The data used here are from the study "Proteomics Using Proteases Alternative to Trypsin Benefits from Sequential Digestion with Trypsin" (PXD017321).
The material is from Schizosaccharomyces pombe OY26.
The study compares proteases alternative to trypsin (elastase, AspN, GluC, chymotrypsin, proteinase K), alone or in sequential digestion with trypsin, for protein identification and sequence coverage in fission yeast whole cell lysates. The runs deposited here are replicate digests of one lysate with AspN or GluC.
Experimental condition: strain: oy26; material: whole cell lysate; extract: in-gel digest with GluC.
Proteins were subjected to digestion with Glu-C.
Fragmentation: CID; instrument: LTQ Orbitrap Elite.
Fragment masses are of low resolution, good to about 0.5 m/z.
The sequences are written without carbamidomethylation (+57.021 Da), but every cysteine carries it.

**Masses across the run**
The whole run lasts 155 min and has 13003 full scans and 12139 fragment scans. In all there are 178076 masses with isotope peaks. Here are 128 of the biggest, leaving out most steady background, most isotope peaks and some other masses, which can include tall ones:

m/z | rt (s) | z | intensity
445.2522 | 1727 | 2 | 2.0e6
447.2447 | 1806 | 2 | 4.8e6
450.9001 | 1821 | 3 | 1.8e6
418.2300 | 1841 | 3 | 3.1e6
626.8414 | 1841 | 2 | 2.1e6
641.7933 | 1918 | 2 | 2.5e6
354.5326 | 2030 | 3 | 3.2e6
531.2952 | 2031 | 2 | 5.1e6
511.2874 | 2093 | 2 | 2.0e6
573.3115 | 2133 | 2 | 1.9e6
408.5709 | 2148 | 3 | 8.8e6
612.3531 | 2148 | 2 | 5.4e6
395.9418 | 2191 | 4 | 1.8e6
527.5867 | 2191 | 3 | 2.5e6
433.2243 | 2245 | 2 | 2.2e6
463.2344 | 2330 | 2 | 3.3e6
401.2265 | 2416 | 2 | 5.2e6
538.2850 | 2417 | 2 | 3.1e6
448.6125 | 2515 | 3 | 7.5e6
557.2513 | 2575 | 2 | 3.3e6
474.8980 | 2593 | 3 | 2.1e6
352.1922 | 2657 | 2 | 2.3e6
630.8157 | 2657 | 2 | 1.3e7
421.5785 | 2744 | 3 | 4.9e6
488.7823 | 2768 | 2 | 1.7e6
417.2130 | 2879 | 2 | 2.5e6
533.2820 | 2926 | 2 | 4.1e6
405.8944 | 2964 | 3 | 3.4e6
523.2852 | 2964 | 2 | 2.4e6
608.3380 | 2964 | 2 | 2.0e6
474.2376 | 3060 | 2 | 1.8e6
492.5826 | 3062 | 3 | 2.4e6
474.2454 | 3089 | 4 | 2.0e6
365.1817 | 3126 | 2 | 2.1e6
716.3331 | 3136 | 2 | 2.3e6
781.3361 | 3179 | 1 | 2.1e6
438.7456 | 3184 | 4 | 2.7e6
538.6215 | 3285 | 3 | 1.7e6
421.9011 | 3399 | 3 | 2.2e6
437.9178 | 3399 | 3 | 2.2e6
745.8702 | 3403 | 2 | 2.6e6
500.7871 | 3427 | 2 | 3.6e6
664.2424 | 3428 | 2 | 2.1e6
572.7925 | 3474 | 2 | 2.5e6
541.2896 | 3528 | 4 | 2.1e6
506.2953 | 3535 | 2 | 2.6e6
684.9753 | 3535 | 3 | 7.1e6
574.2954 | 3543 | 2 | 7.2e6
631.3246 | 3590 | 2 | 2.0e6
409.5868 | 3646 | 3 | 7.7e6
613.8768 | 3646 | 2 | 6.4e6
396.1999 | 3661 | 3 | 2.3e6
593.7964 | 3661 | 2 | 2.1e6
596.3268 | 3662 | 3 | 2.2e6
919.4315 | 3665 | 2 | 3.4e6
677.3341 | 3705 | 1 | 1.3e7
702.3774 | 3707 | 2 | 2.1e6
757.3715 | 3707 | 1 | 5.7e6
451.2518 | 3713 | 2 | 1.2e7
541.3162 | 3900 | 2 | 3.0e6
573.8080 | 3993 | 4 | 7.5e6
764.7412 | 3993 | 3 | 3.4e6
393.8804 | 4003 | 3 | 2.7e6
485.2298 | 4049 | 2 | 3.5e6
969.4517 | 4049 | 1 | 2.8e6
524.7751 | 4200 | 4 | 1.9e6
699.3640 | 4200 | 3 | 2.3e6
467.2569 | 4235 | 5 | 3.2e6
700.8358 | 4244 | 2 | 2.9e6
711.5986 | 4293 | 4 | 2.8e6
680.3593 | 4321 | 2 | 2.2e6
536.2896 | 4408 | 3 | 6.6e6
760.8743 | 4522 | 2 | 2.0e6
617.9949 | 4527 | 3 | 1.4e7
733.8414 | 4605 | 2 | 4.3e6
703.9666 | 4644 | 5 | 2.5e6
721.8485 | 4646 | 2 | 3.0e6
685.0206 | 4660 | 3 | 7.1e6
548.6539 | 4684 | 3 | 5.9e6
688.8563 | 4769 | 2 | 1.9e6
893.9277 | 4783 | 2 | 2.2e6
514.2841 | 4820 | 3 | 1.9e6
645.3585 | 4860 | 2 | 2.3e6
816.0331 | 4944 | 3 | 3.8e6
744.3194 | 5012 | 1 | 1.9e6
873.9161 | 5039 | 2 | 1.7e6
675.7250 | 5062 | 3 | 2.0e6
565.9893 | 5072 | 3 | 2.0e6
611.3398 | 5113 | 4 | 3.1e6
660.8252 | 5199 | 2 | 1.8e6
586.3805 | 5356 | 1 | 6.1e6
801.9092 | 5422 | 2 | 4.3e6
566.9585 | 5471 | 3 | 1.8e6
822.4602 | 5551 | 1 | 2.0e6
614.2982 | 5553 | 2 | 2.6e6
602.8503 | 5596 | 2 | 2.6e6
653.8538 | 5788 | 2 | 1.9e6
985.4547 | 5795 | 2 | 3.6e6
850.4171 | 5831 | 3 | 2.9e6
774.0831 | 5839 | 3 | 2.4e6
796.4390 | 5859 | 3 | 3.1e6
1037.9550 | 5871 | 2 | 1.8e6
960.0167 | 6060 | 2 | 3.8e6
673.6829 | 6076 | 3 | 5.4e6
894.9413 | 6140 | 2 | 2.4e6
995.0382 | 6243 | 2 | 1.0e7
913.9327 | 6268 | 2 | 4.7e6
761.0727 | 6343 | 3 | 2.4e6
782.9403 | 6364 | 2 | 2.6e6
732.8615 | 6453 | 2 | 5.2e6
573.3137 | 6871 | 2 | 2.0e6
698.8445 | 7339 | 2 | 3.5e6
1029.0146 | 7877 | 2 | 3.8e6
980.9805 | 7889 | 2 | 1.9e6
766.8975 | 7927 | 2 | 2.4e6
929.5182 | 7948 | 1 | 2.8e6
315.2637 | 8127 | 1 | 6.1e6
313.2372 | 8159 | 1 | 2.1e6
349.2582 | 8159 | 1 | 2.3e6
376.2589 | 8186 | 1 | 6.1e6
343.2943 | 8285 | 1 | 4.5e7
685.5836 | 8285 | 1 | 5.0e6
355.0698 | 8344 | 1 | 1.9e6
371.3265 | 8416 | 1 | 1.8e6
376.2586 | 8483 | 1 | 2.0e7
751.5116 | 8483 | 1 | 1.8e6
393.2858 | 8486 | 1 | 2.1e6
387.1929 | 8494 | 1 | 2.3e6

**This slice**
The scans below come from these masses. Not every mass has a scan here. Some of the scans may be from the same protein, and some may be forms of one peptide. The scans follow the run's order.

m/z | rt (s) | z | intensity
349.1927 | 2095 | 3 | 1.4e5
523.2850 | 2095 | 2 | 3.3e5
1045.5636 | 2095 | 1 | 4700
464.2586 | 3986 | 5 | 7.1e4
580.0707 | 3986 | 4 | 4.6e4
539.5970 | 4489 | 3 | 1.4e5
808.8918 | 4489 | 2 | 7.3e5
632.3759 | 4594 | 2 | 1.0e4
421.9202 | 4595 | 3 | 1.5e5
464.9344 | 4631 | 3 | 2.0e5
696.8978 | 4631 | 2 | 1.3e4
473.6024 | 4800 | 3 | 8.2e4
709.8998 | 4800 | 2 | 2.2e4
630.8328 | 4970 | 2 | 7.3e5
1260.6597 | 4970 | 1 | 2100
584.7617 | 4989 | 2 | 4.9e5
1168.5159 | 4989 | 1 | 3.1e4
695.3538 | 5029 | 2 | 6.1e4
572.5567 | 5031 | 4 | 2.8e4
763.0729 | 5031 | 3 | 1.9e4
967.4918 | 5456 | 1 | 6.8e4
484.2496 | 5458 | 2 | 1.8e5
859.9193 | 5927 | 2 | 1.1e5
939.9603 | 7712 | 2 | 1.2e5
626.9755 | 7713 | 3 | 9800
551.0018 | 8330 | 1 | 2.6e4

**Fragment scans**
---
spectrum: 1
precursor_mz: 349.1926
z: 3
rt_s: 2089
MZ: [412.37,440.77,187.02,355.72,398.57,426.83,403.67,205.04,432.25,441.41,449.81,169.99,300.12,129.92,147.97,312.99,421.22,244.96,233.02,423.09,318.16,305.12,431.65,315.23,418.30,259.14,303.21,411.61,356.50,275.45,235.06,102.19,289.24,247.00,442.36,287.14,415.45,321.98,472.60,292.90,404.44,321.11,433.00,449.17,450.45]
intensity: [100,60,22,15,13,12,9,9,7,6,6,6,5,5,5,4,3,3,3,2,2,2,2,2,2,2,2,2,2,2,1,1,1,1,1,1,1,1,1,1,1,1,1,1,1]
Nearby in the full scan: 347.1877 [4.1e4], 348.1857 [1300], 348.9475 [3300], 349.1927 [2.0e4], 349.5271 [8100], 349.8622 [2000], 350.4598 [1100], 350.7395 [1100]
Interpretation: ESRKQVLGE
Confidence: fairly confident
Protein: Polyadenylate-binding protein, cytoplasmic and nuclear (pab1, P31209)
Peak annotations: y1 = 147.97; y2 = 205.04; y3 = 318.16; b7^2+ = 421.22; y1-H2O = 129.92; b6-H2O^2+ = 355.72; b7-H2O^2+ = 412.37; b8-H2O^2+ = 440.77; b3^2+ or y2-H2O = 187.02

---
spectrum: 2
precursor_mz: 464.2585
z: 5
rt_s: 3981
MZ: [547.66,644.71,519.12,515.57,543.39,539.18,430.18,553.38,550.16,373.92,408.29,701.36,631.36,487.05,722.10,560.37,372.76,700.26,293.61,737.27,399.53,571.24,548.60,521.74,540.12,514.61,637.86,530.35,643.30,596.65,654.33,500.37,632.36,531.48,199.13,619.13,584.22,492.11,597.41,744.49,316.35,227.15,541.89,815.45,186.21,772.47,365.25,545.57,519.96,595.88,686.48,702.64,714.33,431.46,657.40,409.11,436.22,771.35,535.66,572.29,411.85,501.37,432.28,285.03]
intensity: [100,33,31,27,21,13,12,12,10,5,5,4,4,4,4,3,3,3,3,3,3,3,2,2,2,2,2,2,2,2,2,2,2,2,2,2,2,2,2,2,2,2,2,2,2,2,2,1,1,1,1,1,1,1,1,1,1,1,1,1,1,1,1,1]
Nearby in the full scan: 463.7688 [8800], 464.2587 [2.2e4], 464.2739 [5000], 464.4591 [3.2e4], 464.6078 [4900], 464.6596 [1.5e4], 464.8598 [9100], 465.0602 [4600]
Interpretation: MNQRMLAGKPLYVALAQRKE
Confidence: confident
Protein: Polyadenylate-binding protein, cytoplasmic and nuclear (pab1, P31209)
Peak annotations: y4 = 560.37; y5 = 631.36; y6^2+ = 372.76; y9^2+ = 539.18; y11^2+ = 644.71; y11^3+ = 430.18; y15^3+ = 553.38; b4 = 530.35; y4-NH3 = 543.39; b5-H2O = 643.30; y14^3+ or b9^2+ = 515.57; y5 M+1 = 632.36

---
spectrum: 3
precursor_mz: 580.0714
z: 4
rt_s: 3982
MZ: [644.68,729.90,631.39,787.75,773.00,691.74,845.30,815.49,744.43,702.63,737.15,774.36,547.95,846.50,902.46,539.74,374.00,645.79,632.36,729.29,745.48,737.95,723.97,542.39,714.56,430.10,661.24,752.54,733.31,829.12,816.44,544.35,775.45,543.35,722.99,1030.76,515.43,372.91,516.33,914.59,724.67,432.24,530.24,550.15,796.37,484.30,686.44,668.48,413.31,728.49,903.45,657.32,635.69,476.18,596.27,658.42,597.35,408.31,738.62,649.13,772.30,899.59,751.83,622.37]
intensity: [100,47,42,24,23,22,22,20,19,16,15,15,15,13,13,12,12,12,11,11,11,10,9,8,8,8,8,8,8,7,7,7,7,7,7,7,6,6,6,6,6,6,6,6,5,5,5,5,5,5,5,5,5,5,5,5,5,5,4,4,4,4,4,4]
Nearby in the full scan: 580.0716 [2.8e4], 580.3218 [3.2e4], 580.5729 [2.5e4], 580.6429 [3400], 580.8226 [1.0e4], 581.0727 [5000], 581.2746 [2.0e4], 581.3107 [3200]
The same neutral mass as scan 2, at another charge and at about the same time. Recurring here: that scan's b4, y5 and y11^2+.
Interpretation: MNQRMLAGKPLYVALAQRKE
Confidence: confident
Protein: Polyadenylate-binding protein, cytoplasmic and nuclear (pab1, P31209)
Peak annotations: y3 = 432.24; y5 = 631.39; y6 = 744.43; y7 = 815.49; y8 = 914.59; y11^2+ = 644.68; y13^2+ = 737.15; y15^2+ = 829.12; y18^3+ = 691.74; y19^3+ = 729.90; b3 = 374.00; b4 = 530.24; b5 = 661.24; b6 = 774.36; b7 = 845.30; b8 = 902.46; b12^2+ = 702.63; b14^2+ = 787.75; y4-H2O = 542.39; y5 M+1 = 632.36; y6 M+1 = 745.48; b6 M+1 = 775.45; y7 M+1 = 816.44; b7 M+1 = 846.50; b8 M+1 = 903.45

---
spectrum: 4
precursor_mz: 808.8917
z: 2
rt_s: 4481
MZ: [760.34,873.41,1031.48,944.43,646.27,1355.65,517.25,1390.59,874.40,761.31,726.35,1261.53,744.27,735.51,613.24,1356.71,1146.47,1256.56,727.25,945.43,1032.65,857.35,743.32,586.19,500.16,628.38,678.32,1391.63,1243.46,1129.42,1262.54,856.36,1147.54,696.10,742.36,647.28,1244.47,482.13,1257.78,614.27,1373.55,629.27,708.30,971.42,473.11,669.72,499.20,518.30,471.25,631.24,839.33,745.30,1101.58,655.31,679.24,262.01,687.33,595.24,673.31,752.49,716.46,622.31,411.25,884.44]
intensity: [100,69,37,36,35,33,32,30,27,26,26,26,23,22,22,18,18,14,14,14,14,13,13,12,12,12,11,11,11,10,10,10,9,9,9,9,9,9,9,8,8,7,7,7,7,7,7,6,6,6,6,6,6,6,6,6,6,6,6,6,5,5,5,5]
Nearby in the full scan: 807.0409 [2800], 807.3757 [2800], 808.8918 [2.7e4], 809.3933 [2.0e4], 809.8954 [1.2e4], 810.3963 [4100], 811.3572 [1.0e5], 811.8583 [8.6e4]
Interpretation: LLEDDSALNERVNE
Confidence: confident
Protein: Polyadenylate-binding protein, cytoplasmic and nuclear (pab1, P31209)
Peak annotations: y2 = 262.01; y4 = 517.25; y5 = 646.27; y6 = 760.34; y7 = 873.41; y8 = 944.43; y9 = 1031.48; y10 = 1146.47; y11 = 1261.53; y11^2+ = 631.24; y12 = 1390.59; y12^2+ = 696.10; y13^2+ = 752.49; b4 = 471.25; b5 = 586.19; b6 = 673.31; b7 = 744.27; b8 = 857.35; b9 = 971.42; b11 = 1256.56; b12 = 1355.65; b12^2+ = 678.32; b13^2+ = 735.51; y4-H2O = 499.20; y4-NH3 = 500.16; y6-H2O = 742.36; y7-NH3 = 856.36; y10-NH3 = 1129.42; y11-H2O = 1243.46; y11-H2O^2+ = 622.31; y12-NH3 = 1373.55; b6-H2O = 655.31; b8-H2O = 839.33; b7-H2O or b13-H2O^2+ = 726.35; y6-NH3 or y13-H2O^2+ = 743.32; y4 M+1 = 518.30; y5 M+1 = 647.28; b7 M+1 = 745.30; y6 M+1 = 761.31; y7 M+1 = 874.40; y8 M+1 = 945.43; y9 M+1 = 1032.65; y10 M+1 = 1147.54; y11 M+1 = 1262.54; b12 M+1 = 1356.71; y12 M+1 = 1391.63

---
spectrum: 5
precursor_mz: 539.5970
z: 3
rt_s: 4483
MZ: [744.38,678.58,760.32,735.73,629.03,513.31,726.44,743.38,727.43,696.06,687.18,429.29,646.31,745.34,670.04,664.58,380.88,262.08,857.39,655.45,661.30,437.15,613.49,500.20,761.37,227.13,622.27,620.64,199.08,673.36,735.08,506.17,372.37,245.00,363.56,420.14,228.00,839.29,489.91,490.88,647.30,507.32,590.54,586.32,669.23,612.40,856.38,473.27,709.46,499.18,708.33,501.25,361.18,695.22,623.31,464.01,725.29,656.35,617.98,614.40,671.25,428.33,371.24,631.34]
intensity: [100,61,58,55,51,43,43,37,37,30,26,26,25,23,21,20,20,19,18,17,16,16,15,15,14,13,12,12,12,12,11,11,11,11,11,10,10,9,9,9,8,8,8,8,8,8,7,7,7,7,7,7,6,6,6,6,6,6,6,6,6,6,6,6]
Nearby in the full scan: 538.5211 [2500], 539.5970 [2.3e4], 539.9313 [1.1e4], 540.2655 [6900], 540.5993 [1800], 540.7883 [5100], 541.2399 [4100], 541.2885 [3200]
The same neutral mass as scan 4, in a different charge state and at about the same time. The peaks in common include scan 4's b8, b12^2+, b13^2+, y2, y5, y6, y11^2+ and y12^2+.
Interpretation: LLEDDSALNERVNE
Confidence: confident
Protein: Polyadenylate-binding protein, cytoplasmic and nuclear (pab1, P31209)
Peak annotations: y2 = 262.08; y3 = 361.18; y5 = 646.31; y6 = 760.32; y6^2+ = 380.88; y7^2+ = 437.15; y11^2+ = 631.34; y12^2+ = 696.06; b2 = 227.13; b5 = 586.32; b6 = 673.36; b7 = 744.38; b8 = 857.39; b8^2+ = 429.29; b11^2+ = 629.03; b12^2+ = 678.58; b13^2+ = 735.73; y4-H2O = 499.18; y4-NH3 = 500.20; y7-NH3 = 856.38; y7-H2O^2+ = 428.33; y11-H2O^2+ = 622.27; b13-H2O^2+ = 726.44; a2 = 199.08; y4-NH3 M+1 = 501.25; y5 M+1 = 647.30; b7 M+1 = 745.34; y6 M+1 = 761.37

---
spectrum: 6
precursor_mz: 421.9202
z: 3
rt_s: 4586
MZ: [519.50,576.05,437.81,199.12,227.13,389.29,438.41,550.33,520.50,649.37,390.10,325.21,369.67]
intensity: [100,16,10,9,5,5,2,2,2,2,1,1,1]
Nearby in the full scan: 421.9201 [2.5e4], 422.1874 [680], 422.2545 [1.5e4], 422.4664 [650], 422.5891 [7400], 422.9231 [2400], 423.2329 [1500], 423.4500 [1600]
Interpretation: LLYPKVFVRE
Confidence: confident
Protein: Polyadenylate-binding protein, cytoplasmic and nuclear (pab1, P31209)
Peak annotations: y5 = 649.37; y6^2+ = 389.29; y7^2+ = 437.81; y8^2+ = 519.50; y9^2+ = 576.05; b2 = 227.13; a2 = 199.12

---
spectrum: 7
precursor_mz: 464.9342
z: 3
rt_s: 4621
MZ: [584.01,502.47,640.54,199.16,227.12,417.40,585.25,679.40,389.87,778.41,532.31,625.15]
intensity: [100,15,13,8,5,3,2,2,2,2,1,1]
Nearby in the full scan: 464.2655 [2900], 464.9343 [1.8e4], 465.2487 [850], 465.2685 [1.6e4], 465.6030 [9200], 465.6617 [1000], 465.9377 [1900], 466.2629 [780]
Against scan 6, this peptide measures about 129.04 Da heavier. Shared peaks include that scan's b2. Shifted by that mass, divided by the ion's charge: scan 6's y5 to 778.41 (y6 here), y7^2+ to 502.47 (y8^2+ here), y8^2+ to 584.01 (y9^2+ here), y9^2+ to 640.54 (y10^2+ here).
Interpretation: LLYPKVFVREE
Confidence: confident
Protein: Polyadenylate-binding protein, cytoplasmic and nuclear (pab1, P31209)
Peak annotations: y4 = 532.31; y5 = 679.40; y6 = 778.41; y8^2+ = 502.47; y9^2+ = 584.01; y10^2+ = 640.54; b2 = 227.12; a2 = 199.16

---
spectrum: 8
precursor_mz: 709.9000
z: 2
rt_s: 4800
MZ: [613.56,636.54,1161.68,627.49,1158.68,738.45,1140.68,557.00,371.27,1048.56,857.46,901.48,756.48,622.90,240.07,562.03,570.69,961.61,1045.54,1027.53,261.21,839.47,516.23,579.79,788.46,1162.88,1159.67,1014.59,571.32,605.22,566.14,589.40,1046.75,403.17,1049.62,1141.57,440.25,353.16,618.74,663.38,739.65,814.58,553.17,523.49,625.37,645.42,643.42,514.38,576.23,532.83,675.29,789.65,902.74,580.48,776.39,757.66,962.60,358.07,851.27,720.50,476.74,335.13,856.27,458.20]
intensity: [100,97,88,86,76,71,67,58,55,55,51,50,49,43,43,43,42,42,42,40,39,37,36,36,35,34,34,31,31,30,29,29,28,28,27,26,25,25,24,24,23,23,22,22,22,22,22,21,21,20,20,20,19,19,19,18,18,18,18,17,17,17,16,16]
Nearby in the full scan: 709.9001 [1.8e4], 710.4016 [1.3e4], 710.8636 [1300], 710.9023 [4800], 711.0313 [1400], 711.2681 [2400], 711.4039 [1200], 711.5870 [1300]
Interpretation: EKLSGKITGMLLE
Confidence: confident
Protein: Polyadenylate-binding protein, cytoplasmic and nuclear (pab1, P31209)
Peak annotations: y2 = 261.21; y6 = 663.38; y7 = 776.39; y9 = 961.61; y10 = 1048.56; y11 = 1161.68; b3 = 371.27; b4 = 458.20; b6 = 643.42; b7 = 756.48; b8 = 857.46; b10 = 1045.54; b10^2+ = 523.49; b11 = 1158.68; b2-H2O = 240.07; b3-H2O = 353.16; b4-H2O = 440.25; b6-H2O = 625.37; b7-H2O = 738.45; b11-H2O = 1140.68; b12^2+ or y12-H2O^2+ = 636.54; y12^2+ or y6-H2O = 645.42; b7 M+1 = 757.66; y9 M+1 = 962.60; y10 M+1 = 1049.62; b11-H2O M+1 = 1141.57; b11 M+1 = 1159.67; y11 M+1 = 1162.88

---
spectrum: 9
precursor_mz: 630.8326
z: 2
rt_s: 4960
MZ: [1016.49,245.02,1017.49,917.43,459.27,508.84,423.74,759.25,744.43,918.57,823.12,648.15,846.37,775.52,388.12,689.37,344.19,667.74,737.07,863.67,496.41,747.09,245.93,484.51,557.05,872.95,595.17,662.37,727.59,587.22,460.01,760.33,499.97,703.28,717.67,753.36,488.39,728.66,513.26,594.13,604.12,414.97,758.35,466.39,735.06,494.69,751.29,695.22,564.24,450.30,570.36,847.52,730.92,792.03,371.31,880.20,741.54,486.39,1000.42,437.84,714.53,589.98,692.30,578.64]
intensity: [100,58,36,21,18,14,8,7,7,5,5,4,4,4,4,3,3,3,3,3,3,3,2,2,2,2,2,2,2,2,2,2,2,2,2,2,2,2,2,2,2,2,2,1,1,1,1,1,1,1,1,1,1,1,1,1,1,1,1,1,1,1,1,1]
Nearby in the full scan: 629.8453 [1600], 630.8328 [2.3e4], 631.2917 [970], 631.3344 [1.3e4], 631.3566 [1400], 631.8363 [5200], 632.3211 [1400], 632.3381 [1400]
Interpretation: RFTAADLAAVPE
Confidence: confident
Protein: Polyadenylate-binding protein, cytoplasmic and nuclear (pab1, P31209)
Peak annotations: y2 = 245.02; y3 = 344.19; b6 = 662.37; b8 = 846.37; b8^2+ = 423.74; b9 = 917.43; b10 = 1016.49; b10^2+ = 508.84; b3-NH3 = 388.12; b4-NH3 or b9^2+ = 459.27; b8 M+1 = 847.52; b9 M+1 = 918.57; b10 M+1 = 1017.49

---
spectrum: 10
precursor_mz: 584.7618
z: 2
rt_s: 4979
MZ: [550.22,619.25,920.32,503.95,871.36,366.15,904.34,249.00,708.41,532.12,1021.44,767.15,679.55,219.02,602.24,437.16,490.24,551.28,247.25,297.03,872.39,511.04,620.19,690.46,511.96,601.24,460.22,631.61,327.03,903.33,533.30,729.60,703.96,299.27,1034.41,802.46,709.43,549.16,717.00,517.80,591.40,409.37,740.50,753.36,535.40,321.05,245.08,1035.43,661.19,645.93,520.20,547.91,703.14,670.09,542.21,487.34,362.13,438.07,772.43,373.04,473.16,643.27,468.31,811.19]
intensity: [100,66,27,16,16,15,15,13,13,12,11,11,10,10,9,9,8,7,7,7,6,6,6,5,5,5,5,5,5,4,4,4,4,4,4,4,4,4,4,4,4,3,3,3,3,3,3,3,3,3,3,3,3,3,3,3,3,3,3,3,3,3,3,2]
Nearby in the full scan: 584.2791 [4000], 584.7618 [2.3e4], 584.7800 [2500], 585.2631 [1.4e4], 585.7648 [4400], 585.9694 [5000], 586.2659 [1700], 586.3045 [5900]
Interpretation: FVDQEPGFTE
Confidence: confident
Protein: Polyadenylate-binding protein, cytoplasmic and nuclear (pab1, P31209)
Peak annotations: y2 = 249.00; y5 = 550.22; b2 = 247.25; b3 = 362.13; b4 = 490.24; b5 = 619.25; b8 = 920.32; y6-H2O = 661.19; y8-H2O = 904.34; b4-NH3 = 473.16; b5-H2O = 601.24; b5-NH3 = 602.24; b8-NH3 = 903.33; a2 = 219.02; y9 or b9 = 1021.44; y5 M+1 = 551.28; b5 M+1 = 620.19

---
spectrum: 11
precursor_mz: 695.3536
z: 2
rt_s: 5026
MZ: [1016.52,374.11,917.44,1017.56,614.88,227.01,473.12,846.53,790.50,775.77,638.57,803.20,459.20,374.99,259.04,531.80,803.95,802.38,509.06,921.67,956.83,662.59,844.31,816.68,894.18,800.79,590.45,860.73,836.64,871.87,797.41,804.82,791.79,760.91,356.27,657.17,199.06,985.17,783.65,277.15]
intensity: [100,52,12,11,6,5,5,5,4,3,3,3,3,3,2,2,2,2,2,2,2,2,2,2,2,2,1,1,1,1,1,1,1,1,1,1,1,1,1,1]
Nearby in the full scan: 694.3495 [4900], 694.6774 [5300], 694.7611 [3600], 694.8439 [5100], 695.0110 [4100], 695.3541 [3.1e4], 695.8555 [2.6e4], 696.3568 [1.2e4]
Against scan 9, the neutral mass is about 129.04 Da heavier. Shared peaks include that scan's b8, b9 and b10. Shifted by that mass: scan 9's y2 to 374.11 (y3 here), y3 to 473.12 (y4 here).
Interpretation: RFTAADLAAVPEE
Confidence: confident
Protein: Polyadenylate-binding protein, cytoplasmic and nuclear (pab1, P31209)
Peak annotations: y3 = 374.11; y4 = 473.12; b8 = 846.53; b9 = 917.44; b10 = 1016.52; y2-H2O = 259.04; b4-NH3 = 459.20; y3 M+1 = 374.99; b10 M+1 = 1017.56

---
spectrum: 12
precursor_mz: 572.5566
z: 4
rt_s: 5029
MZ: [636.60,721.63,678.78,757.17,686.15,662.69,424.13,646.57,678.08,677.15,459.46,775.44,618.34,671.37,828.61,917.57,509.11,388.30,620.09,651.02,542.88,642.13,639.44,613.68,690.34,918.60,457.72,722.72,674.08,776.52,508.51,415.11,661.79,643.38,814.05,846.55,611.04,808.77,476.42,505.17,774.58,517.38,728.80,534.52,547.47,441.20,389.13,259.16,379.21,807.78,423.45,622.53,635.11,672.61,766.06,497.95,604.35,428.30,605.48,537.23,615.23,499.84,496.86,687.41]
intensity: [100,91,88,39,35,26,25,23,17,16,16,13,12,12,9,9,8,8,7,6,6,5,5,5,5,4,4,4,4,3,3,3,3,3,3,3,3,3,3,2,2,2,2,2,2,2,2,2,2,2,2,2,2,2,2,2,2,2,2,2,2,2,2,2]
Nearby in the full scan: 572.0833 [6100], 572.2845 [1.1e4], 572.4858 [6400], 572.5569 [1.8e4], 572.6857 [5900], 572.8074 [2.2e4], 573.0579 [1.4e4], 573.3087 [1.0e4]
Against scan 9, the neutral mass is about 1026.55 Da heavier. Recurring here: scan 9's b8, b8^2+, b9 and b10^2+.
Interpretation: RFTAADLAAVPEESRKQVLGE
Confidence: confident
Protein: Polyadenylate-binding protein, cytoplasmic and nuclear (pab1, P31209)
Peak annotations: y11^2+ = 636.60; y12^2+ = 686.15; y13^2+ = 721.63; y14^2+ = 757.17; b4 = 476.42; b5 = 547.47; b7 = 775.44; b8 = 846.55; b8^2+ = 424.13; b9 = 917.57; b10^2+ = 509.11; b8-H2O = 828.61; b3-NH3 or b7^2+ = 388.30; b7 M+1 = 776.52; b9 M+1 = 918.60

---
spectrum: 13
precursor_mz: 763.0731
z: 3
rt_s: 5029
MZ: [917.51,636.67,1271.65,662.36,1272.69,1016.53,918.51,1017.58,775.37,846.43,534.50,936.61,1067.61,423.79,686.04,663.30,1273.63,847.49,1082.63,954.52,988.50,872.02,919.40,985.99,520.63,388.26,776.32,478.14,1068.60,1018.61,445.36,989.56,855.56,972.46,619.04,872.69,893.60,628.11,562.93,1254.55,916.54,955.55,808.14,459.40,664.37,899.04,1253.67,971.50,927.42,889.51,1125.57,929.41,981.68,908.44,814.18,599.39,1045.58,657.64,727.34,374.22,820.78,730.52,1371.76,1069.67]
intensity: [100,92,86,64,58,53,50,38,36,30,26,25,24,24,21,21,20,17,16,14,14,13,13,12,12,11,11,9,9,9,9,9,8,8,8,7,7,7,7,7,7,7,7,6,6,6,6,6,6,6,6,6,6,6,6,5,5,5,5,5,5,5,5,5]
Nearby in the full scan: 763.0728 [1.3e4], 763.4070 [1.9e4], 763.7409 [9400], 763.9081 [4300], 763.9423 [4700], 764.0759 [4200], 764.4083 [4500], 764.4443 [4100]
The same neutral mass as scan 12, at another charge and at about the same time. Recurring here: that scan's b7, b8, b8^2+, b9, y11^2+ and y12^2+.
Interpretation: RFTAADLAAVPEESRKQVLGE
Confidence: confident
Protein: Polyadenylate-binding protein, cytoplasmic and nuclear (pab1, P31209)
Peak annotations: y8 = 916.54; y9 = 1045.58; y11 = 1271.65; y11^2+ = 636.67; y12^2+ = 686.04; b6 = 662.36; b7 = 775.37; b8 = 846.43; b8^2+ = 423.79; b9 = 917.51; b10 = 1016.53; b13 = 1371.76; b15^2+ = 808.14; b16^2+ = 872.02; b18^2+ = 985.99; y11-H2O = 1253.67; a9 = 889.51; b7^2+ or b3-NH3 = 388.26; b6 M+1 = 663.30; b7 M+1 = 776.32; b8 M+1 = 847.49; b9 M+1 = 918.51; b10 M+1 = 1017.58; y11 M+1 = 1272.69

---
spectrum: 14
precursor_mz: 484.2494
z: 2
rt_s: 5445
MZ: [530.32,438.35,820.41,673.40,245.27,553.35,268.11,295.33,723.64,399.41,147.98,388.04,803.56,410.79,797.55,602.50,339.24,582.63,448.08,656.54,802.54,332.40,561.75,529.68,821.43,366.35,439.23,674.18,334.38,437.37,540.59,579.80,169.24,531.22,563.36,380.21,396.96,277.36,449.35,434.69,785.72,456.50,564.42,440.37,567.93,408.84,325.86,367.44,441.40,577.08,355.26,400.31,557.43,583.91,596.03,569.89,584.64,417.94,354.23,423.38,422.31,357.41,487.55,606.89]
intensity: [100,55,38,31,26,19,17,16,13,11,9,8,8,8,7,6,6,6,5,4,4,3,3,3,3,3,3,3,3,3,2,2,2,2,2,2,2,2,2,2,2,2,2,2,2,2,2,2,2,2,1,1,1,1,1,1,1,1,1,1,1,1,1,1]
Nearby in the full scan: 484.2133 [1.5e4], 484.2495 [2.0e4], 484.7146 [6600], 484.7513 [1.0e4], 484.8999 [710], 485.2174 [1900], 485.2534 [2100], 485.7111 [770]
Interpretation: AVPAVPGMPE
Confidence: confident
Protein: Polyadenylate-binding protein, cytoplasmic and nuclear (pab1, P31209)
Peak annotations: y1 = 147.98; y2 = 245.27; y5 = 530.32; y8 = 797.55; b3 = 268.11; b4 = 339.24; b5 = 438.35; b8 = 723.64; b9 = 820.41; b9-H2O = 802.54; b5 M+1 = 439.23; y5 M+1 = 531.22; b9 M+1 = 821.43

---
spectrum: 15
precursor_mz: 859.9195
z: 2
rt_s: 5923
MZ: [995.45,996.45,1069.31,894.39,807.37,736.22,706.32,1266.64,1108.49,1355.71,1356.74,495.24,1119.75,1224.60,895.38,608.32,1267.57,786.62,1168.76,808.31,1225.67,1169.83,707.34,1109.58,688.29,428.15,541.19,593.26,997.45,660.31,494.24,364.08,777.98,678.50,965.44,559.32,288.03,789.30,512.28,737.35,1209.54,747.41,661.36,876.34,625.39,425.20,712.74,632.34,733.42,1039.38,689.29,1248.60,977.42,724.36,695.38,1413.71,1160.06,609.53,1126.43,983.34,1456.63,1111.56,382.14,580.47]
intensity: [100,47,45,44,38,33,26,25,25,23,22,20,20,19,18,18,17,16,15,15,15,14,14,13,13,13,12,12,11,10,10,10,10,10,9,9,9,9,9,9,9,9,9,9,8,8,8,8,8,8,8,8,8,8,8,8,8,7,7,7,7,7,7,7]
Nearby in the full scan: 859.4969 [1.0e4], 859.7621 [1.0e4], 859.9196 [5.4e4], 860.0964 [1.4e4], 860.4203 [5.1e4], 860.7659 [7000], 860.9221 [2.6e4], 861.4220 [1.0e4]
Interpretation: FSAFGTITSAKIMTDE
Confidence: confident
Protein: Polyadenylate-binding protein, cytoplasmic and nuclear (pab1, P31209)
Peak annotations: y3 = 364.08; y4 = 495.24; y5 = 608.32; y6 = 736.22; y7 = 807.37; y8 = 894.39; y9 = 995.45; y10 = 1108.49; y11 = 1209.54; y12 = 1266.64; y13 = 1413.71; b7 = 724.36; b10 = 983.34; b11 = 1111.56; b12 = 1224.60; b13 = 1355.71; b13^2+ = 678.50; b14 = 1456.63; y7-H2O = 789.30; y9-H2O = 977.42; y12-H2O = 1248.60; b3-H2O = 288.03; b6-H2O = 593.26; b7-H2O = 706.32; b10-H2O = 965.44; a4 = 425.20; y15^2+ or b15^2+ = 786.62; b7-H2O M+1 = 707.34; y6 M+1 = 737.35; y7 M+1 = 808.31; y8 M+1 = 895.38; y9 M+1 = 996.45; y10 M+1 = 1109.58; b12 M+1 = 1225.67; y12 M+1 = 1267.57; b13 M+1 = 1356.74

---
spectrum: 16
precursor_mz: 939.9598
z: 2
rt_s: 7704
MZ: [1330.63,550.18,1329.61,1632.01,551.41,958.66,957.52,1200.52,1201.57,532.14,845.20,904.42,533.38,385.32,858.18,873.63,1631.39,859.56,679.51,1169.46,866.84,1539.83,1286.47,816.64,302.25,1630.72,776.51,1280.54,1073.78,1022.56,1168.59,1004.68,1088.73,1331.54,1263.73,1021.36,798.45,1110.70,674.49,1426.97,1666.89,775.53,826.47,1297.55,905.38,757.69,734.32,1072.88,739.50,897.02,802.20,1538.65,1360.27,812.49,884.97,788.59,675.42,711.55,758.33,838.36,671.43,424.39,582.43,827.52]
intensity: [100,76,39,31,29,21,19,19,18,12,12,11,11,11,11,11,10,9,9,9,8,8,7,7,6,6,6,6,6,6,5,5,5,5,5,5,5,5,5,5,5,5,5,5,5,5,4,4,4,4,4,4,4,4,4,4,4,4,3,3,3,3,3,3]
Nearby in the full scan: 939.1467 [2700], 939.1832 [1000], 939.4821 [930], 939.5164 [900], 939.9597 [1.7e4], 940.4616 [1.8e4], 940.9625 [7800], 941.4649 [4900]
Compared with scan 10, this peptide measures about 710.40 Da heavier. The peaks in common include that scan's y5. Shifted by that mass: scan 10's b2 to 957.52 (b9 here), b4 to 1200.52 (b11 here), b5 to 1329.61 (b12 here), b8 to 1630.72 (b15 here).
Interpretation: AIGVLQEFVDQEPGFTE
Confidence: confident
Protein: Polyadenylate-binding protein, cytoplasmic and nuclear (pab1, P31209)
Peak annotations: y5 = 550.18; y9 = 1021.36; y10 = 1168.59; y11 = 1297.55; y13 = 1538.65; b6 = 582.43; b9 = 957.52; b11 = 1200.52; b12 = 1329.61; b15 = 1630.72; y5-H2O = 532.14; y11-NH3 = 1280.54; b11 M+1 = 1201.57

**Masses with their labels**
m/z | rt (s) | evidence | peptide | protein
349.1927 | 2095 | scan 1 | ESRKQVLGE | pab1
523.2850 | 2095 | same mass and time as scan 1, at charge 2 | ESRKQVLGE | pab1
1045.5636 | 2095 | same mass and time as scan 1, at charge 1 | ESRKQVLGE | pab1
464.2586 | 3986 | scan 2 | MNQRMLAGKPLYVALAQRKE | pab1
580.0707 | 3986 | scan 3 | MNQRMLAGKPLYVALAQRKE | pab1
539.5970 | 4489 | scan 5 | LLEDDSALNERVNE | pab1
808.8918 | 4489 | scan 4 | LLEDDSALNERVNE | pab1
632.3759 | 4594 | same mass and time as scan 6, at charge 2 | LLYPKVFVRE | pab1
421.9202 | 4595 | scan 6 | LLYPKVFVRE | pab1
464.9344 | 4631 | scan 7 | LLYPKVFVREE | pab1
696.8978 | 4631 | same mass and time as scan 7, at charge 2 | LLYPKVFVREE | pab1
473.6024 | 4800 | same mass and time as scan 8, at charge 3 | EKLSGKITGMLLE | pab1
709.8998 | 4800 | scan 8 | EKLSGKITGMLLE | pab1
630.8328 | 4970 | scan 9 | RFTAADLAAVPE | pab1
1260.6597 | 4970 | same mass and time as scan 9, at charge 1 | RFTAADLAAVPE | pab1
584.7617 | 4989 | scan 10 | FVDQEPGFTE | pab1
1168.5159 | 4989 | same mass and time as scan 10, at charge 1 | FVDQEPGFTE | pab1
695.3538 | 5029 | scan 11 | RFTAADLAAVPEE | pab1
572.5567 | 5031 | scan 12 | RFTAADLAAVPEESRKQVLGE | pab1
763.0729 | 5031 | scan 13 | RFTAADLAAVPEESRKQVLGE | pab1
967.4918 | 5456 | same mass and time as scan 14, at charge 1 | AVPAVPGMPE | pab1
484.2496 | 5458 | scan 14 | AVPAVPGMPE | pab1
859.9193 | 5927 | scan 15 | FSAFGTITSAKIMTDE | pab1
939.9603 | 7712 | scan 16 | AIGVLQEFVDQEPGFTE | pab1
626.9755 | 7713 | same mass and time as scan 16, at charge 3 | AIGVLQEFVDQEPGFTE | pab1
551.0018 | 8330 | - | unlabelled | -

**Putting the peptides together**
- Scans 1, 2, 3, 4, 5, 6, 7, 8, 9, 10, 11, 12, 13, 14, 15 and 16: 13 peptides of Polyadenylate-binding protein, cytoplasmic and nuclear (pab1, P31209). These scans cover residues 384-399, 424-443, 561-614 and 623-653 of its 653 residues.